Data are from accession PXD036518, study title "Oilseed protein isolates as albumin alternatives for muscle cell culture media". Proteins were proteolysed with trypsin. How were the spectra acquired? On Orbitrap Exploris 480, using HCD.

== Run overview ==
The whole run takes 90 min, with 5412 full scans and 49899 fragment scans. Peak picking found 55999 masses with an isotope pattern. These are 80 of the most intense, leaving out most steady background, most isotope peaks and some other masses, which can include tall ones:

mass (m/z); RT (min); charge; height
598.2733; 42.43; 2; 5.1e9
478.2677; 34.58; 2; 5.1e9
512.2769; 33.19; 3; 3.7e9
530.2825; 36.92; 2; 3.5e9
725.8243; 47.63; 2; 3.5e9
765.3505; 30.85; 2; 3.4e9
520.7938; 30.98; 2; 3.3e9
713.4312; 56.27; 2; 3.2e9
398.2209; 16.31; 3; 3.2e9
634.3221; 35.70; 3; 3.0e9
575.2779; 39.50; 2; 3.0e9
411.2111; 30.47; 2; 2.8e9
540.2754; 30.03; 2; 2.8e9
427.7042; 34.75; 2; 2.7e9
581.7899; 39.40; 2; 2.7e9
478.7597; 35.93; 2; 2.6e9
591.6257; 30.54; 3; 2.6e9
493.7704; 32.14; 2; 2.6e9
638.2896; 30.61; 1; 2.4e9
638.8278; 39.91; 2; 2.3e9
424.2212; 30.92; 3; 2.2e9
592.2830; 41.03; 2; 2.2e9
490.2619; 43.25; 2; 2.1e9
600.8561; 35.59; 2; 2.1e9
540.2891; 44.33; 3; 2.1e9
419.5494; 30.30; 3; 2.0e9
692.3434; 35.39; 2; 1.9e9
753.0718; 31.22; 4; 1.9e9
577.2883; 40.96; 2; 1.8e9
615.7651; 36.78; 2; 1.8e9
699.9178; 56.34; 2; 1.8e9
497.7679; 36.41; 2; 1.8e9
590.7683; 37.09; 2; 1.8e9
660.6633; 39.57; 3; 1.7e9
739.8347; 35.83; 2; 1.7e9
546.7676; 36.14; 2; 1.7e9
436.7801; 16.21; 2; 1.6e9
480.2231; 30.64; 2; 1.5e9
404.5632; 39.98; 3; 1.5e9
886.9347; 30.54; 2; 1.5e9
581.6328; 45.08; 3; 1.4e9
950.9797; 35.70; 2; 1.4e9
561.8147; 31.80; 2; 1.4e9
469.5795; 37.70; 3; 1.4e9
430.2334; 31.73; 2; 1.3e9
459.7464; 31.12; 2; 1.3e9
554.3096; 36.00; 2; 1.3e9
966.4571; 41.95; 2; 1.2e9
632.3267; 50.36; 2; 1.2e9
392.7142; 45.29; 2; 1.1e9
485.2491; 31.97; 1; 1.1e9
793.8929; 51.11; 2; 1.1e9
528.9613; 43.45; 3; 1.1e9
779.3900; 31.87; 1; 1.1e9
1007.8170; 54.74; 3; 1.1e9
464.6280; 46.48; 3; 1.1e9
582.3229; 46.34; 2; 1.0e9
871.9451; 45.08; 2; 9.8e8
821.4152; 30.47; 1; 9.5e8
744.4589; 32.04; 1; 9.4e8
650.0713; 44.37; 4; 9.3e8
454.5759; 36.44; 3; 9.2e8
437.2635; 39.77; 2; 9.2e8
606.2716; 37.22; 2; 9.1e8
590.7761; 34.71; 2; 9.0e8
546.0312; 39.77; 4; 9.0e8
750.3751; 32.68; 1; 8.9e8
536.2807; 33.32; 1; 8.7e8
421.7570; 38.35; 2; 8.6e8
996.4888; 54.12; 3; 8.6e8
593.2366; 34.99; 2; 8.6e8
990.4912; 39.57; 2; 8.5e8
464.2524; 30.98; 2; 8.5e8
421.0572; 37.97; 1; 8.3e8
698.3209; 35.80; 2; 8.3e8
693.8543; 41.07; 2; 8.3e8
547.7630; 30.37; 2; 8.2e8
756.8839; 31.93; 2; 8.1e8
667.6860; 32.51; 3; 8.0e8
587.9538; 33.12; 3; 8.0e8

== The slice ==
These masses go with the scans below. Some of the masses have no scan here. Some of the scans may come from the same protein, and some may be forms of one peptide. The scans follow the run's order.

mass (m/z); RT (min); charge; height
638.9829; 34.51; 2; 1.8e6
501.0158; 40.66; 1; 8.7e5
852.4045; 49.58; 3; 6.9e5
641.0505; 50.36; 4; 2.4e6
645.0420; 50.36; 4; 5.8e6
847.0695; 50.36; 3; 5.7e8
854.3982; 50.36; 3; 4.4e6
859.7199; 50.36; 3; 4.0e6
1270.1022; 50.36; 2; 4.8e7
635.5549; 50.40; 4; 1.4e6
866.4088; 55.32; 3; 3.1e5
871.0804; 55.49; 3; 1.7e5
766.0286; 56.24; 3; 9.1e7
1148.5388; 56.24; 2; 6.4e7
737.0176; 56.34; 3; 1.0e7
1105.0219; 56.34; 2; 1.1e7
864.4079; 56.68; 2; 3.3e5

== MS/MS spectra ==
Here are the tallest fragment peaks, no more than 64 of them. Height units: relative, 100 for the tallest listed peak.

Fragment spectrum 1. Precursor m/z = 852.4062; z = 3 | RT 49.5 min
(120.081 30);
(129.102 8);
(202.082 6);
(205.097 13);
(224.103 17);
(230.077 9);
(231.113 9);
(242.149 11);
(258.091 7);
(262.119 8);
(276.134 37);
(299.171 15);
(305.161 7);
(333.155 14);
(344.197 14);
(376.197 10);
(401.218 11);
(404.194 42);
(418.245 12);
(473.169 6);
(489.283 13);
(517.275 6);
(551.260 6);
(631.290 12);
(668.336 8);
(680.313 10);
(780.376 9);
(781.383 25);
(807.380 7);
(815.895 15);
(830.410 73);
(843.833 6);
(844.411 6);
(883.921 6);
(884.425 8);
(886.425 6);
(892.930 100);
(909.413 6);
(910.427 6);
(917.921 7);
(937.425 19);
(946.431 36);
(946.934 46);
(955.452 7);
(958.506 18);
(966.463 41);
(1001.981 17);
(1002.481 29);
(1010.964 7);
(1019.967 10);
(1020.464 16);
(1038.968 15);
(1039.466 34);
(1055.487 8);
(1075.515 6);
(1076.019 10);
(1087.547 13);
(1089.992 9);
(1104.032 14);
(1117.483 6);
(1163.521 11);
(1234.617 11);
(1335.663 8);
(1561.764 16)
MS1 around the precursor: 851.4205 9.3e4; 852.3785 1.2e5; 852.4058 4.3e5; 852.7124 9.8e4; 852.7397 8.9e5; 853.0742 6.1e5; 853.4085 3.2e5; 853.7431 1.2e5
Identified fragments:
Imm-F 120.08
b3 242.15
internal-GFA 276.13
b4 299.17
a6 489.28
b6 517.28
y11²⁺ 668.34
y13²⁺ 781.38
y7 830.41
y16-H2O²⁺ 937.43
y16²⁺ 946.43
y16²⁺ iso1 946.93
y8 958.51
y17-H2O²⁺ 1010.96
y17²⁺ 1019.97
y17²⁺ iso1 1020.46
y18²⁺ 1055.49
y9 1087.55
y10 1234.62
y11 1335.66
y13 1561.76
Possible peptides:
1. GAIGFAFP[Oxidation]GC[Carbamidomethyl]PETFEKPQQQSSR, probability 75%

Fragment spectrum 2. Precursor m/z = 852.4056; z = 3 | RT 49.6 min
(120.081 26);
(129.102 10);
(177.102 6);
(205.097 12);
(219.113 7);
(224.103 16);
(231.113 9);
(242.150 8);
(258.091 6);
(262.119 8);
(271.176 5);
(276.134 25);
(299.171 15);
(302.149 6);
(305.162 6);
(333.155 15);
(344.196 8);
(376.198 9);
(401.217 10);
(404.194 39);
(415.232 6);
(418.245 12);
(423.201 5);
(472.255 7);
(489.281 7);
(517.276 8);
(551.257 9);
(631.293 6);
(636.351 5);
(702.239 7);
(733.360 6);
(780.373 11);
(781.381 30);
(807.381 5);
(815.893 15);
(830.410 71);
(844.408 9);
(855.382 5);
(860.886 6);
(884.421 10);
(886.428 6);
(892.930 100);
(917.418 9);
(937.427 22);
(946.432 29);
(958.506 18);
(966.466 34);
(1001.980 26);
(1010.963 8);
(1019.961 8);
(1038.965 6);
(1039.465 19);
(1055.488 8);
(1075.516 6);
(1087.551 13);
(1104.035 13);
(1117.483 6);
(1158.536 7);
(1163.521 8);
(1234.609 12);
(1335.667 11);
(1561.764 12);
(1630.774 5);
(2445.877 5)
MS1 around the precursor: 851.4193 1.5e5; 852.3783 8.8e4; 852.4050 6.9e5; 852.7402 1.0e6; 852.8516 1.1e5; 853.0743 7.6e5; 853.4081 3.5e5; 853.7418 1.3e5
Identified fragments:
Imm-F 120.08
b3 242.15
a4 271.18
internal-GFA 276.13
b4 299.17
internal-GFAF 423.20
a6 489.28
b6 517.28
y6 733.36
y13²⁺ 781.38
y7 830.41
y16-H2O²⁺ 937.43
y16²⁺ 946.43
y8 958.51
y17-H2O²⁺ 1010.96
y17²⁺ 1019.96
y18²⁺ 1055.49
y9 1087.55
y10 1234.61
y11 1335.67
y13 1561.76
Possible peptides:
1. GAIGFAFP[Oxidation]GC[Carbamidomethyl]PETFEKPQQQSSR, probability 75%

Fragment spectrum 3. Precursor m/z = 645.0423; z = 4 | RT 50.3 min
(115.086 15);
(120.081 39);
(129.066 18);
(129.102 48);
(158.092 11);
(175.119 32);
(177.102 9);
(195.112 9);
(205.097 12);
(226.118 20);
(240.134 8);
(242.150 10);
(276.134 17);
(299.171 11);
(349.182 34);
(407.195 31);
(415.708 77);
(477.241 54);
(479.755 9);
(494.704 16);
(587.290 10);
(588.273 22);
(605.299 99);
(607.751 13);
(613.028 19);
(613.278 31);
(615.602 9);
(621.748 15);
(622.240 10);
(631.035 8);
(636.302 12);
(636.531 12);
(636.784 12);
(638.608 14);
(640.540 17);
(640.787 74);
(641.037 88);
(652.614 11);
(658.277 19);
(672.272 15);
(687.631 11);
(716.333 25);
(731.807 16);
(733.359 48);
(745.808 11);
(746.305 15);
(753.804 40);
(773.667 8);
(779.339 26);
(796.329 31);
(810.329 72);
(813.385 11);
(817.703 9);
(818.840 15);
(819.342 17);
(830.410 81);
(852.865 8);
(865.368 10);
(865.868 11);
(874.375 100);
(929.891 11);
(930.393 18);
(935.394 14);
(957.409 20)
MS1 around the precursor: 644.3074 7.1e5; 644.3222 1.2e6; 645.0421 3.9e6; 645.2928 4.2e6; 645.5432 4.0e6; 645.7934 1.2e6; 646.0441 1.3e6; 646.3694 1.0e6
Identified fragments:
Imm-F 120.08
b2 129.07
y1-NH3 158.09
y1 175.12
internal-GF-CO 177.10
internal-GF 205.10
internal-PQ 226.12
b3 242.15
internal-GFA 276.13
b4 299.17
y3 349.18
y7-NH3²⁺ 407.20
y7²⁺ 415.71
y4 477.24
y8²⁺ 479.76
y5-H2O 587.29
y5-NH3 588.27
y5 605.30
y21⁴⁺ 613.03
y21⁴⁺ iso1 613.28
y16³⁺ 638.61
precursor-H2O⁴⁺ 640.54
precursor-NH3⁴⁺ 640.79
precursor-NH3⁴⁺ iso1 641.04
y17³⁺ 687.63
y6-NH3 716.33
y6 733.36
y20³⁺ 779.34
y7-NH3 813.39
y7 830.41
b16-H2O²⁺ 865.37
b16-NH3²⁺ 865.87
b16²⁺ 874.38
y16²⁺ 957.41
Possible peptides:
1. GAIGFAFPGC[Carbamidomethyl]PETFEKPQQQSSR + a calcium ion in place of two protons (+37.947 Da) (site open), probability 90%

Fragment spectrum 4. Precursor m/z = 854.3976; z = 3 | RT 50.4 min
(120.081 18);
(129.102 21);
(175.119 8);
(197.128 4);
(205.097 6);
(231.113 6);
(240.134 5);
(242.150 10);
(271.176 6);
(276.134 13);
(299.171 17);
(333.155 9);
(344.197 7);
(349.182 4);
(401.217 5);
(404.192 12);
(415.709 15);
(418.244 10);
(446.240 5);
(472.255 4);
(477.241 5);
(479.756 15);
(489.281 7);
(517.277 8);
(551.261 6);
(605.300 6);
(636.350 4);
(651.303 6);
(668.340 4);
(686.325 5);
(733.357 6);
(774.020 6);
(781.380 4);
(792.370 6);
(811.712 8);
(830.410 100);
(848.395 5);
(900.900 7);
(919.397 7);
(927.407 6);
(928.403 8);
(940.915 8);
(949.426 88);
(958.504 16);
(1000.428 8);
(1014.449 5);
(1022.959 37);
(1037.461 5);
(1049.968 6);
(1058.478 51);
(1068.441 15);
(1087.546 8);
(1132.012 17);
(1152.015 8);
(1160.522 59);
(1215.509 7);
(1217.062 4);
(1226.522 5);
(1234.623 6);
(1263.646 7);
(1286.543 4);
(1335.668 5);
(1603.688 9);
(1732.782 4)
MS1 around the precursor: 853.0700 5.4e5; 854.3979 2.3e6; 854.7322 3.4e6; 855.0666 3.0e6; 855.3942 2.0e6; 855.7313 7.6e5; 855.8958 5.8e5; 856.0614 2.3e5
Relative to scan 3, the neutral mass is about 15.97 Da lighter. Recurring here: scan 3's y1, y3, y4, y5, y6, y7, y7²⁺ and y8²⁺. Moved by the same mass, divided by the ion's charge: scan 3's y16²⁺ to 949.43, y20³⁺ to 774.02.
Identified fragments:
Imm-F 120.08
y1 175.12
internal-GF 205.10
b3 242.15
a4 271.18
internal-GFA 276.13
b4 299.17
y3 349.18
y7²⁺ 415.71
a5 418.24
b5 446.24
y4 477.24
y8²⁺ 479.76
a6 489.28
b6 517.28
y5 605.30
y11²⁺ 668.34
y6 733.36
y20³⁺ 774.02
y13²⁺ 792.37
y21³⁺ 811.71
y7 830.41
precursor-H2O³⁺ 848.40
y15²⁺ 900.90
y16-NH3²⁺ 940.92
y16²⁺ 949.43
y8 958.50
y17-NH3²⁺ 1014.45
y17²⁺ 1022.96
y18-NH3²⁺ 1049.97
y18²⁺ 1058.48
y9 1087.55
y19²⁺ 1132.01
y20-NH3²⁺ 1152.02
y20²⁺ 1160.52
y21²⁺ 1217.06
b12 1226.52
y10 1234.62
y11 1335.67
b15 1603.69
Possible peptides:
1. GAIGFAFPGC[Carbamidomethyl]PETFEKPQQQSSR plus a sodium ion in place of a proton (+21.982 Da), site not determined, probability 90%

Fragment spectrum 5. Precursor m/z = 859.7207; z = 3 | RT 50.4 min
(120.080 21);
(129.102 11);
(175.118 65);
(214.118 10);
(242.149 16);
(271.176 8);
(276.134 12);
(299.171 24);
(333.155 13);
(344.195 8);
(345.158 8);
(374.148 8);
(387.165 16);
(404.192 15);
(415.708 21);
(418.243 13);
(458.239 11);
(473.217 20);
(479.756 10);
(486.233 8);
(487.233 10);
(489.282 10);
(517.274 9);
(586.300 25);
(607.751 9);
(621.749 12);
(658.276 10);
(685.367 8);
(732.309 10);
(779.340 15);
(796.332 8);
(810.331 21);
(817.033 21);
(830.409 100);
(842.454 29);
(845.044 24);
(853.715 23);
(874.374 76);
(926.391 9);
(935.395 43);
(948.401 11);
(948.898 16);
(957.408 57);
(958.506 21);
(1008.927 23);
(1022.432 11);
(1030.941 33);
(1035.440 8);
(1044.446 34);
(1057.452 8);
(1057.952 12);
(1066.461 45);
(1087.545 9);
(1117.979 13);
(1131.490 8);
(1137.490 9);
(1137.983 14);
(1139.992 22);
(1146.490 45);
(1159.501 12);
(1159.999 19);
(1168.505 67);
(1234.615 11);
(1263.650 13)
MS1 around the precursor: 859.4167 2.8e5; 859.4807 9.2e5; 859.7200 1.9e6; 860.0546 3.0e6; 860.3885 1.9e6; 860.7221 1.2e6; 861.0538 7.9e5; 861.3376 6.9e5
Identified fragments:
Imm-F 120.08
y1 175.12
b3 242.15
a4 271.18
internal-GFA 276.13
b4 299.17
y7²⁺ 415.71
y8²⁺ 479.76
a6 489.28
b6 517.27
y20³⁺ 779.34
y21³⁺ 817.03
y7 830.41
precursor-H2O³⁺ 853.72
b16²⁺ 874.37
y16-H2O²⁺ 948.40
y16-NH3²⁺ 948.90
y16²⁺ 957.41
y8 958.51
y17-NH3²⁺ 1022.43
y17²⁺ 1030.94
y18-H2O²⁺ 1057.45
y18-NH3²⁺ 1057.95
y18²⁺ 1066.46
y9 1087.55
y19-NH3²⁺ 1131.49
y19²⁺ 1139.99
y20-H2O²⁺ 1159.50
y20-NH3²⁺ 1160.00
y20²⁺ 1168.51
y10 1234.62
Possible peptides:
1. GAIGFAFPGC[Carbamidomethyl]PETFEKPQQQSSR plus a calcium ion in place of two protons (+37.947 Da), site not determined, probability 40%

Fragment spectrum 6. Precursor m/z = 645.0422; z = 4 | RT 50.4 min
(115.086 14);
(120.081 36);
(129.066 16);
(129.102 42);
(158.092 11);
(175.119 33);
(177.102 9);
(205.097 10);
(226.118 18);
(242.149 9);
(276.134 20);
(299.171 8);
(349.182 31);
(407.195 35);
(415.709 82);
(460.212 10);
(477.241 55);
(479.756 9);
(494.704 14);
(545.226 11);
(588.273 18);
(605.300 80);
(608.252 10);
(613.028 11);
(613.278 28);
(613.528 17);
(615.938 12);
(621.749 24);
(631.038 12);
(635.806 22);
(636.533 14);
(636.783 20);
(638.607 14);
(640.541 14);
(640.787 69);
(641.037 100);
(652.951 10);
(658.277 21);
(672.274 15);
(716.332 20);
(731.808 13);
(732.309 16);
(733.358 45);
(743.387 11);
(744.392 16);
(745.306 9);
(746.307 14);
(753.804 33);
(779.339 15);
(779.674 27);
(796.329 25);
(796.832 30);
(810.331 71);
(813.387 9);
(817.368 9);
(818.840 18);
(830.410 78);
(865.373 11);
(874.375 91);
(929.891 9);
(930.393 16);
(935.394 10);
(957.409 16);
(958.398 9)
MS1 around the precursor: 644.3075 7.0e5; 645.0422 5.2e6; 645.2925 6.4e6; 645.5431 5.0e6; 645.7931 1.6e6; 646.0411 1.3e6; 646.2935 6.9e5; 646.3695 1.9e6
The same precursor as scan 3 and at about the same time. Recurring here: that scan's y6, y7, y7²⁺, y8²⁺, y16²⁺, y16³⁺, y20³⁺ and y21⁴⁺.
Identified fragments:
Imm-F 120.08
b2 129.07
y1-NH3 158.09
y1 175.12
internal-GF-CO 177.10
internal-GF 205.10
internal-PQ 226.12
b3 242.15
internal-GFA 276.13
b4 299.17
y3 349.18
y7-NH3²⁺ 407.20
y7²⁺ 415.71
y4-NH3 460.21
y4 477.24
y8²⁺ 479.76
y5-NH3 588.27
y5 605.30
y21⁴⁺ 613.03
y21⁴⁺ iso1 613.28
y21⁴⁺ iso2 613.53
y16³⁺ 638.61
precursor-H2O⁴⁺ 640.54
precursor-NH3⁴⁺ 640.79
precursor-NH3⁴⁺ iso1 641.04
y6-NH3 716.33
y6 733.36
b8-H2O 743.39
y20³⁺ 779.34
y20³⁺ iso1 779.67
y7-NH3 813.39
y7 830.41
b16-H2O²⁺ 865.37
b16²⁺ 874.38
y16²⁺ 957.41
Possible peptides:
1. GAIGFAFPGC[Carbamidomethyl]PETFEKPQQQSSR with a calcium ion in place of two protons (+37.947 Da) (unlocalised), probability 90%

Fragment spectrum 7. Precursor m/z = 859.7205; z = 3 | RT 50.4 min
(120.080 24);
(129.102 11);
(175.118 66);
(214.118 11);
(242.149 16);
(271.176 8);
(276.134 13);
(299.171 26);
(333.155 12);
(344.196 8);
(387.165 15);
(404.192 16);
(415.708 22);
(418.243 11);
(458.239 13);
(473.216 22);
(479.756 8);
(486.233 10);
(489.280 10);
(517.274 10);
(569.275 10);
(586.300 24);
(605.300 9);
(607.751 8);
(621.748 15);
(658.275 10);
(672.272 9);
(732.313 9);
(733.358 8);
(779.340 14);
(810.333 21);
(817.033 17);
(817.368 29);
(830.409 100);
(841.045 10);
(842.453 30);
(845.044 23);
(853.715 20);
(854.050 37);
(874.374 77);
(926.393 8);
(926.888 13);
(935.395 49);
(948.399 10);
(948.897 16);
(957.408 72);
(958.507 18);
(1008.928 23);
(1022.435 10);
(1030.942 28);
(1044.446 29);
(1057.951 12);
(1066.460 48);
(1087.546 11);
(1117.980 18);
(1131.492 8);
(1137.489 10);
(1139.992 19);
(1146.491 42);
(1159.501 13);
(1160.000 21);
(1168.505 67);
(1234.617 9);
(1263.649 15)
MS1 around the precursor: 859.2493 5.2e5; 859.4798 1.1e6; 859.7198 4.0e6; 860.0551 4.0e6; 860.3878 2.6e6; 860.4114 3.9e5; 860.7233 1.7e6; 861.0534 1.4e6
Same neutral mass as scan 6, in a different charge state and at about the same time. Recurring here: that scan's y1, y5, y6, y7, y7²⁺, y8²⁺, y16²⁺ and y20³⁺.
Identified fragments:
Imm-F 120.08
y1 175.12
b3 242.15
a4 271.18
internal-GFA 276.13
b4 299.17
y7²⁺ 415.71
y8²⁺ 479.76
a6 489.28
b6 517.27
y5 605.30
y6 733.36
y20³⁺ 779.34
y21³⁺ 817.03
y21³⁺ iso1 817.37
y7 830.41
precursor-H2O³⁺ 853.72
precursor-NH3³⁺ 854.05
b16²⁺ 874.37
y16-H2O²⁺ 948.40
y16-NH3²⁺ 948.90
y16²⁺ 957.41
y8 958.51
y17-NH3²⁺ 1022.44
y17²⁺ 1030.94
y18-NH3²⁺ 1057.95
y18²⁺ 1066.46
y9 1087.55
y19²⁺ 1139.99
y20-H2O²⁺ 1159.50
y20-NH3²⁺ 1160.00
y20²⁺ 1168.51
y10 1234.62
Possible peptides:
1. GAIGFAFPGC[Carbamidomethyl]PETFEKPQQQSSR, carrying a calcium ion in place of two protons (+37.947 Da) at an undetermined site, probability 90%

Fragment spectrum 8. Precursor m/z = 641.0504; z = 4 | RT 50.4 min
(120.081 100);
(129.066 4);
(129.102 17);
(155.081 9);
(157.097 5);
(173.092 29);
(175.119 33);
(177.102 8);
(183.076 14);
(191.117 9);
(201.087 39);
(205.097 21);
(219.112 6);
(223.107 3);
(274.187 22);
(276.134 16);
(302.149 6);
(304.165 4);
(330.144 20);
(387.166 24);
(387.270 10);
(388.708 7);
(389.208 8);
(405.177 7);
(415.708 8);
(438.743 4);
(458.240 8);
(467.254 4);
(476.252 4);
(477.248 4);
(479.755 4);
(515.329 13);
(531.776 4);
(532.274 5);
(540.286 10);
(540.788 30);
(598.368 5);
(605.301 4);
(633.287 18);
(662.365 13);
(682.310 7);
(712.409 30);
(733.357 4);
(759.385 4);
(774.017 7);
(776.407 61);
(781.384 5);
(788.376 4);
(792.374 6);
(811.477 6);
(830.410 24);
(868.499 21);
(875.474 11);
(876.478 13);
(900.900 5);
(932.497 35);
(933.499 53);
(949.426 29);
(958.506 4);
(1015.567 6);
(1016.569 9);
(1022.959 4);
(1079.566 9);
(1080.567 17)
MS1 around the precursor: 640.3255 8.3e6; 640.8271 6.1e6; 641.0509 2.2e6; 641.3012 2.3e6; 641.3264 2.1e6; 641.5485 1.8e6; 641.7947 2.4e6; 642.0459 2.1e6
The same neutral mass as scan 4, at another charge and at about the same time. The peaks in common include that scan's y7²⁺, y8, y8²⁺, y13²⁺, y15²⁺, y16²⁺, y17²⁺ and y20³⁺.
Identified fragments:
Imm-F 120.08
b2 129.07
y1 175.12
internal-GFA 276.13
internal-FPG 302.15
y7²⁺ 415.71
y8²⁺ 479.76
y5 605.30
y16³⁺ 633.29
y17³⁺ 682.31
y6 733.36
y20³⁺ 774.02
y13²⁺ 792.37
y7 830.41
y15²⁺ 900.90
y16²⁺ 949.43
y8 958.51
y17²⁺ 1022.96
Possible peptides:
1. GAIGFAFPGC[Carbamidomethyl]PETFEKPQQQSSR + a sodium ion in place of a proton (+21.982 Da) (site open), probability 90%

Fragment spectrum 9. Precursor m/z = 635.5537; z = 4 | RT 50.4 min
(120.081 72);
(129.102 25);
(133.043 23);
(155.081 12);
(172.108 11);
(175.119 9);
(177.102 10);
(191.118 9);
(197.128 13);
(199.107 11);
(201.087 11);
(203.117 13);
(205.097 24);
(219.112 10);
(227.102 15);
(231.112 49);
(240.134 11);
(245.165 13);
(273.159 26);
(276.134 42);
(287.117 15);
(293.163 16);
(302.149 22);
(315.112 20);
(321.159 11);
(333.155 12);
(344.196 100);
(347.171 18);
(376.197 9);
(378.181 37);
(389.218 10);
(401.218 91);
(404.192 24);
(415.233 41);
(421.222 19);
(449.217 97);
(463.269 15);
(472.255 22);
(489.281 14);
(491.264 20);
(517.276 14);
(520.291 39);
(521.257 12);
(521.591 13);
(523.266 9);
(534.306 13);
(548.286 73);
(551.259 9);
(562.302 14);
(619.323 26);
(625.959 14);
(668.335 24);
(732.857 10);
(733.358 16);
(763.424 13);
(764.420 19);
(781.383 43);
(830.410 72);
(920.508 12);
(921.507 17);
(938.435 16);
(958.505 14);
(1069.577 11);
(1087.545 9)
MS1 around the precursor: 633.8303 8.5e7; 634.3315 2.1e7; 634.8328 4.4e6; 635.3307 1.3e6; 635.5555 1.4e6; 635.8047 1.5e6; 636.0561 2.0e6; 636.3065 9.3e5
Compared with scan 4, this peptide measures about 21.99 Da lighter. Shared peaks include that scan's b6, y1, y6, y7, y8, y9 and y11²⁺. Shifted by that mass, divided by the ion's charge: scan 4's y13²⁺ to 781.38, y16²⁺ to 938.44.
Identified fragments:
Imm-F 120.08
Imm-C(cam) 133.04
y1 175.12
internal-GFA 276.13
internal-FPG 302.15
internal-PGC[Carbamidomethyl] 315.11
internal-AIGF 389.22
a6 489.28
b6 517.28
y13³⁺ 521.26
y13³⁺ iso1 521.59
y16³⁺ 625.96
y11²⁺ 668.34
y12²⁺ 732.86
y6 733.36
y13²⁺ 781.38
y7 830.41
y16²⁺ 938.44
y8 958.51
y9 1087.55
Possible peptides:
1. GAIGFAFPGC[Carbamidomethyl]PETFEKPQQQSSR, probability 90%

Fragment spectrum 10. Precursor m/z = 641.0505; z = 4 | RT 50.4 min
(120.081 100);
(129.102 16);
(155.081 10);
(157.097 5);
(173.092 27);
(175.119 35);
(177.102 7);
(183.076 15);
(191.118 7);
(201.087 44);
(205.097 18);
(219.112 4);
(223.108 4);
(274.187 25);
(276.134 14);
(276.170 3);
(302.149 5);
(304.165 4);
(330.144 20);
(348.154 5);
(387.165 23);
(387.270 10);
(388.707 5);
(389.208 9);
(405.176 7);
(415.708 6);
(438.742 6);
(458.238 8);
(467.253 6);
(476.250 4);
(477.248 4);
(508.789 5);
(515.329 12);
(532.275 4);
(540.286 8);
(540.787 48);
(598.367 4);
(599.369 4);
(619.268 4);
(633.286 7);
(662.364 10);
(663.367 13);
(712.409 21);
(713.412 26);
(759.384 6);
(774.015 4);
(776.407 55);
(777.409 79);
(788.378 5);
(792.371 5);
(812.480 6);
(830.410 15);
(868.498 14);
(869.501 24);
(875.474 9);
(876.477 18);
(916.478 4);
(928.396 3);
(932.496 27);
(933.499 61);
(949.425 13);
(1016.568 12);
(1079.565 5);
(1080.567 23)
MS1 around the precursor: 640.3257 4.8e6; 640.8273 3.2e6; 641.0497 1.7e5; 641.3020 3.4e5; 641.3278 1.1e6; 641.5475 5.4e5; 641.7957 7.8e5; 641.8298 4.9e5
Identified fragments:
Imm-F 120.08
y1 175.12
y7²⁺ 415.71
y16³⁺ 633.29
y20³⁺ 774.02
y13²⁺ 792.37
y7 830.41
y16²⁺ 949.43
Possible peptides:
1. GAIGFAFPGC[Carbamidomethyl]PETFEKPQQQSSR with a sodium ion in place of a proton (+21.982 Da) (unlocalised), probability 25%

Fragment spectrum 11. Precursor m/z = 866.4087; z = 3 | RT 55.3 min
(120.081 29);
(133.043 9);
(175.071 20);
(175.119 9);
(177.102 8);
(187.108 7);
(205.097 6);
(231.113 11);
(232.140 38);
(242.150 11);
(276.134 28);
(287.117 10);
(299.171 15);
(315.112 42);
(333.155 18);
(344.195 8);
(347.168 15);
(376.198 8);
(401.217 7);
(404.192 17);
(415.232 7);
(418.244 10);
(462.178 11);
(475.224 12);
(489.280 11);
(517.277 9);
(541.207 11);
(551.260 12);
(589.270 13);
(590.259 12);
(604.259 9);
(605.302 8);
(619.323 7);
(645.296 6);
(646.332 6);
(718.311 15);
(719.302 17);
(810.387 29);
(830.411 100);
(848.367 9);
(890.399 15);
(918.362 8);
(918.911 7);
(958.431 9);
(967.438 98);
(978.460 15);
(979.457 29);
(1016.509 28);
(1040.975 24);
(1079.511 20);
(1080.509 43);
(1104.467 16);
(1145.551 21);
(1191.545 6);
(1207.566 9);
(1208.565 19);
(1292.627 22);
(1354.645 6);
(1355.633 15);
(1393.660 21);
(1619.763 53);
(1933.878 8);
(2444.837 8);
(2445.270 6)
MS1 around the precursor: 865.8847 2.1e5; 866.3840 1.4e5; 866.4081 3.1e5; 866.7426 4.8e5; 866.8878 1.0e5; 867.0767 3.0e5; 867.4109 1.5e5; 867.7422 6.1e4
Relative to scan 9, this peptide measures about 58.02 Da heavier. Shared peaks include scan 9's b6, y1 and y7. Shifted by that mass, divided by the ion's charge: scan 9's y8 to 1016.51, y9 to 1145.55, y13²⁺ to 810.39, y16²⁺ to 967.44.
Identified fragments:
Imm-F 120.08
Imm-C(cam) 133.04
internal-SS 175.07
y1 175.12
internal-GF-CO 177.10
internal-GF 205.10
b3 242.15
internal-GFA 276.13
b4 299.17
internal-PGC[Carbamidomethyl] 315.11
internal-FPGC[Carbamidomethyl] 462.18
a6 489.28
b6 517.28
internal-PGC[Carbamidomethyl]PE 541.21
internal-PETFE 604.26
y5 605.30
b7-H2O 646.33
y13²⁺ 810.39
y7 830.41
y14²⁺ 890.40
y15²⁺ 918.91
y16-H2O²⁺ 958.43
y16²⁺ 967.44
b10 978.46
y8 1016.51
y17²⁺ 1040.98
y9 1145.55
y10 1292.63
y11 1393.66
y13 1619.76
y16 1933.88
Possible peptides:
1. GAIGFAFPGC[Carbamidomethyl]PETFEK[Carboxymethyl]PQQQSSR, probability 75%

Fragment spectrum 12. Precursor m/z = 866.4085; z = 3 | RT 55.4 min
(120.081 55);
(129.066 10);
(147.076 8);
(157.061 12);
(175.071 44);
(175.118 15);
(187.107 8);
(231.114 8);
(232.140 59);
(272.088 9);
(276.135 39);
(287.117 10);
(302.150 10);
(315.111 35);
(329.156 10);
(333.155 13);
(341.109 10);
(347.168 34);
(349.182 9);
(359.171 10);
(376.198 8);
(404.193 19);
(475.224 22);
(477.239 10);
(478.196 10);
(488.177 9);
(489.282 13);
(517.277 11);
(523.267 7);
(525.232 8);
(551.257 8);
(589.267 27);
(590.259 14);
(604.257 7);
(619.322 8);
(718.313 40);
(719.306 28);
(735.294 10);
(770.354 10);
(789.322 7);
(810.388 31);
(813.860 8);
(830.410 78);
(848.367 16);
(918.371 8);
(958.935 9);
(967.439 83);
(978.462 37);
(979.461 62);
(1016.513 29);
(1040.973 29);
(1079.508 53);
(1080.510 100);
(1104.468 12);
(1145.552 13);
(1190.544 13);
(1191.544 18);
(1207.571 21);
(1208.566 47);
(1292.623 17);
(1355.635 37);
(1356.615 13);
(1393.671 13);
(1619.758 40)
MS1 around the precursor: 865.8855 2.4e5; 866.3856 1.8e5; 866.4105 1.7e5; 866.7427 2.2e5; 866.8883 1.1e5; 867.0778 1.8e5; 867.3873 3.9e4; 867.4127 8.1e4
Relative to scan 9, the neutral mass is about 58.02 Da heavier. Shared peaks include that scan's b6, y1 and y7. Shifted by that mass, divided by the ion's charge: scan 9's y8 to 1016.51, y9 to 1145.55, y13²⁺ to 810.39, y16²⁺ to 967.44.
Identified fragments:
Imm-F 120.08
b2 129.07
y1 175.12
internal-GFA 276.14
internal-FPG 302.15
internal-PGC[Carbamidomethyl] 315.11
y3 349.18
y4 477.24
internal-C[Carbamidomethyl]PET 488.18
a6 489.28
b6 517.28
internal-PETFE 604.26
y13²⁺ 810.39
y7 830.41
y16-NH3²⁺ 958.94
y16²⁺ 967.44
y8 1016.51
y17²⁺ 1040.97
y9 1145.55
y10 1292.62
y11 1393.67
y13 1619.76
Possible peptides:
1. GAIGFAFPGC[Carbamidomethyl]PETFEK[Carboxymethyl]PQQQSSR, probability 75%

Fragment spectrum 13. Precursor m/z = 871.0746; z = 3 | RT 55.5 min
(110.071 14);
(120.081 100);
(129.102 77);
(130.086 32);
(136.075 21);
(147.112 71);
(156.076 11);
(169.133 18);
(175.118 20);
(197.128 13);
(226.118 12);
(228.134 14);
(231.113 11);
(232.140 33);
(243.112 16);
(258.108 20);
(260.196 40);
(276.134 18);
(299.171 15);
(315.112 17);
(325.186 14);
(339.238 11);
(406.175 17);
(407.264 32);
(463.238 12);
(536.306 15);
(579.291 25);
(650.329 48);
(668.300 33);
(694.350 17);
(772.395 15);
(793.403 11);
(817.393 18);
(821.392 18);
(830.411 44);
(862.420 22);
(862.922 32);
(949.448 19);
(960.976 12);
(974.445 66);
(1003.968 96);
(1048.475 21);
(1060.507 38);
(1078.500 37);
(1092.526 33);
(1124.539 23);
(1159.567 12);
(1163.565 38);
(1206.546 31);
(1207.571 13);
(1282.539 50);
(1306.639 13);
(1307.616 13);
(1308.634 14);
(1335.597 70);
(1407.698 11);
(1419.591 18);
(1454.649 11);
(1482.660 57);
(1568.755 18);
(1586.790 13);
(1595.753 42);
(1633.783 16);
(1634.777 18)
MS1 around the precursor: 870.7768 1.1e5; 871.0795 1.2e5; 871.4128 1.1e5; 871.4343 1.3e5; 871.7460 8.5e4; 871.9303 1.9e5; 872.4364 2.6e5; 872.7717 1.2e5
Identified fragments: no assignments
Possible peptides: no confident match

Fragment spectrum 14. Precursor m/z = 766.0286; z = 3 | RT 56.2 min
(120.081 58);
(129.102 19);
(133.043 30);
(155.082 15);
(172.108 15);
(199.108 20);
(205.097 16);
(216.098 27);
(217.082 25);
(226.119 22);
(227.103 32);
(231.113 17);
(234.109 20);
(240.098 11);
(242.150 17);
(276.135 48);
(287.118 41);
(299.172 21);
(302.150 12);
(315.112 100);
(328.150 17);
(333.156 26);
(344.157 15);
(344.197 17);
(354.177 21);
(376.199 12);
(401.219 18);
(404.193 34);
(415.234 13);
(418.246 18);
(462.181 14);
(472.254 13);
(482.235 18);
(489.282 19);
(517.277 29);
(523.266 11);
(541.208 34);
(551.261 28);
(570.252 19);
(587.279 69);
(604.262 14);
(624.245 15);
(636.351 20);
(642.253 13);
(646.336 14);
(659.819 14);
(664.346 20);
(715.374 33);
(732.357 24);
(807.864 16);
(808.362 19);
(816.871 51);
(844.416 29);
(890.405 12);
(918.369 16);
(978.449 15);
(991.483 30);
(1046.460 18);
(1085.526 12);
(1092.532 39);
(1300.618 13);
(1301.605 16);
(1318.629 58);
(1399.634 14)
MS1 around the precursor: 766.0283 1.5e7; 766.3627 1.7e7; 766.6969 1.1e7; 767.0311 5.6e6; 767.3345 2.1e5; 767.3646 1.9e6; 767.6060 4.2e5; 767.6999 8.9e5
Compared with scan 9, this peptide measures about 243.12 Da lighter. The peaks in common include that scan's b6. Moved by the same mass, divided by the ion's charge: scan 9's y7 to 587.28 (y5 here), y8 to 715.37 (y6 here), y9 to 844.42 (y7 here), y13²⁺ to 659.82 (y11²⁺ here), y16²⁺ to 816.87 (y14²⁺ here).
Identified fragments:
Imm-F 120.08
Imm-C(cam) 133.04
internal-PG 155.08
internal-PE-CO 199.11
internal-GF 205.10
y2-H2O 216.10
y2-NH3 217.08
internal-PQ 226.12
internal-PE 227.10
y2 234.11
b3 242.15
internal-GFA 276.14
b4 299.17
internal-FPG 302.15
internal-PGC[Carbamidomethyl] 315.11
internal-PET 328.15
y3-H2O 344.16
internal-PQQ 354.18
internal-FPGC[Carbamidomethyl] 462.18
internal-PQQQ 482.24
a6 489.28
b6 517.28
internal-PGC[Carbamidomethyl]PE 541.21
y5-NH3 570.25
y5 587.28
internal-PETFE 604.26
a7 636.35
internal-PGC[Carbamidomethyl]PET 642.25
b7-H2O 646.34
y11²⁺ 659.82
b7 664.35
y6 715.37
internal-PETFEK 732.36
y14-H2O²⁺ 807.86
y14-NH3²⁺ 808.36
y14²⁺ 816.87
y7 844.42
y15²⁺ 890.41
b10 978.45
y8 991.48
y9 1092.53
y11-H2O 1300.62
y11-NH3 1301.61
y11 1318.63
Possible peptides:
1. GAIGFAFPGC[Carbamidomethyl]PETFEKPQQQS, probability 99%

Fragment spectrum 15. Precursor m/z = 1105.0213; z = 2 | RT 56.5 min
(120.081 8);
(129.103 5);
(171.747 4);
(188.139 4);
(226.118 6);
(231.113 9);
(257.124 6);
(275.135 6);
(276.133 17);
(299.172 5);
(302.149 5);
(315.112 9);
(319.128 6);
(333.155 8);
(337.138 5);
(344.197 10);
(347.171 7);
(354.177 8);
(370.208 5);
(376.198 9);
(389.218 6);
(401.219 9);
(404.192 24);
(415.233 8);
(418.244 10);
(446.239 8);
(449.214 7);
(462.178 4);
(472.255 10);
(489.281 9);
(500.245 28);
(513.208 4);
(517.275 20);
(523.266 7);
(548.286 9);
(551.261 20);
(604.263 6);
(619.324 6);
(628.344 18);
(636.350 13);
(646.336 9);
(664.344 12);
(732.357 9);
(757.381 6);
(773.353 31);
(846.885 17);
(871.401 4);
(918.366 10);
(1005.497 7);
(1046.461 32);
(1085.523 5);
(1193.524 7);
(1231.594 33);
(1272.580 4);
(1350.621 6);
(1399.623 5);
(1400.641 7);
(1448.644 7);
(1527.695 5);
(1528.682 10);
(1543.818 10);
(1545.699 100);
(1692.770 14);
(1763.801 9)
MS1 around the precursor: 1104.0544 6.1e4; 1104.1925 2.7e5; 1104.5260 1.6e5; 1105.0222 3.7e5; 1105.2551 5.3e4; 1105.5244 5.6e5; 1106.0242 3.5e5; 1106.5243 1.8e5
Against scan 14, this peptide measures about 87.04 Da lighter. The peaks in common include that scan's b4, b6 and b7. Moved by the same mass: scan 14's y5 to 500.25 (y4 here), y6 to 628.34 (y5 here), y7 to 757.38 (y6 here), y9 to 1005.50 (y8 here), y11 to 1231.59 (y10 here).
Identified fragments:
Imm-F 120.08
internal-PQ 226.12
y2-H2O 257.12
y2 275.14
internal-GFA 276.13
b4 299.17
internal-FPG 302.15
internal-PGC[Carbamidomethyl] 315.11
internal-PQQ 354.18
internal-AIGF 389.22
a5 418.24
b5 446.24
internal-FPGC[Carbamidomethyl] 462.18
a6 489.28
y4 500.25
b6 517.28
internal-PETFE 604.26
y5 628.34
a7 636.35
b7-H2O 646.34
b7 664.34
internal-PETFEK 732.36
y6 757.38
y13²⁺ 773.35
y14²⁺ 846.89
y8 1005.50
y10 1231.59
y12 1448.64
y13-H2O 1527.70
y13-NH3 1528.68
y13 1545.70
y14 1692.77
y15 1763.80
Possible peptides:
1. GAIGFAFPGC[Carbamidomethyl]PETFEKPQQQ, probability 99%

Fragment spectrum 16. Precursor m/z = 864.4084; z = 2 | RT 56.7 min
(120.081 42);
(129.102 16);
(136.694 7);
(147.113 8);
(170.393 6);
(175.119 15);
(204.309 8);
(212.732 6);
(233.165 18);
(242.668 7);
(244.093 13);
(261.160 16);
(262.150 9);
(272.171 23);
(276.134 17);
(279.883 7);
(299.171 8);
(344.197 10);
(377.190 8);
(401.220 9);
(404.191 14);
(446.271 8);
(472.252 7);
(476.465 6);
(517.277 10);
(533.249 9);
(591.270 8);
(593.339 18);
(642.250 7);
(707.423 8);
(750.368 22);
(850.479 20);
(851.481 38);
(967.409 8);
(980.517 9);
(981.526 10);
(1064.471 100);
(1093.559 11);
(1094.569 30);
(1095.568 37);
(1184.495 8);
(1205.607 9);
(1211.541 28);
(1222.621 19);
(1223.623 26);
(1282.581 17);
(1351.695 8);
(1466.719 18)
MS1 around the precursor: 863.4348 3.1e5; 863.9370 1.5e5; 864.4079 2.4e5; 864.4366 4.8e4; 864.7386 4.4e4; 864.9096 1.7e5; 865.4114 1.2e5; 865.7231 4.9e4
Compared with scan 15, the neutral mass is about 481.23 Da lighter. Recurring here: that scan's b4 and b6. Moved by the same mass: scan 15's y5 to 147.11 (y1 here), y10 to 750.37 (y6 here), y13 to 1064.47 (y9 here), y14 to 1211.54 (y10 here), y15 to 1282.58 (y11 here).
Identified fragments:
Imm-F 120.08
y1-H2O 129.10
y1 147.11
internal-GFA 276.13
b4 299.17
b6 517.28
internal-PGC[Carbamidomethyl]PET 642.25
y6 750.37
y9 1064.47
y10 1211.54
y11 1282.58
Possible peptides:
1. GAIGFAFPGC[Carbamidomethyl]PETFEK, probability 90%

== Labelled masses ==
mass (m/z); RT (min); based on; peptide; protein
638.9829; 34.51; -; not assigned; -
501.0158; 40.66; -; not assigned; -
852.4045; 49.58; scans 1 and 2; GAIGFAFP[Oxidation]GC[Carbamidomethyl]PETFEKPQQQSSR (uncertain); GY5, if the peptide is right
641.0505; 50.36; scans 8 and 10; GAIGFAFPGC[Carbamidomethyl]PETFEKPQQQSSR with a sodium ion in place of a proton (+21.982 Da); the site is not settled; GY5
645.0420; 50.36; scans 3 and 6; GAIGFAFPGC[Carbamidomethyl]PETFEKPQQQSSR with a calcium ion in place of two protons (+37.947 Da) (unlocalised); GY5
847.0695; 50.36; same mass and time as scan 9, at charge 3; GAIGFAFPGC[Carbamidomethyl]PETFEKPQQQSSR; GY5
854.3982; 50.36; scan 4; GAIGFAFPGC[Carbamidomethyl]PETFEKPQQQSSR and a sodium ion in place of a proton (+21.982 Da), position not fixed by the fragments; GY5
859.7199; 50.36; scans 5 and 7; GAIGFAFPGC[Carbamidomethyl]PETFEKPQQQSSR with a calcium ion in place of two protons (+37.947 Da); the site is not settled; GY5
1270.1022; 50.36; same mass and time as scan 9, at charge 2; GAIGFAFPGC[Carbamidomethyl]PETFEKPQQQSSR; GY5
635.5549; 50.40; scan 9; GAIGFAFPGC[Carbamidomethyl]PETFEKPQQQSSR; GY5
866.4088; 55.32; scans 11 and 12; GAIGFAFPGC[Carbamidomethyl]PETFEK[Carboxymethyl]PQQQSSR (uncertain); GY5, if the peptide is right
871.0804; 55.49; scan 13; not assigned; -
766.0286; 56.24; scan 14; GAIGFAFPGC[Carbamidomethyl]PETFEKPQQQS; GY5
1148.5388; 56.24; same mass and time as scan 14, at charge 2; GAIGFAFPGC[Carbamidomethyl]PETFEKPQQQS; GY5
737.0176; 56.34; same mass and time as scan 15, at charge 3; GAIGFAFPGC[Carbamidomethyl]PETFEKPQQQ; GY5
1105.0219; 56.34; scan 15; GAIGFAFPGC[Carbamidomethyl]PETFEKPQQQ; GY5
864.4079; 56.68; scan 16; GAIGFAFPGC[Carbamidomethyl]PETFEK; GY5

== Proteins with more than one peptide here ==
- Scans 3, 4, 6, 7, 8, 9, 14, 15 and 16: 4 peptides of Glycinin G5 (GY5, P04347). These scans cover residues 100-122 of its 516 residues. Scans 1, 2, 5, 10, 11 and 12 may belong here too.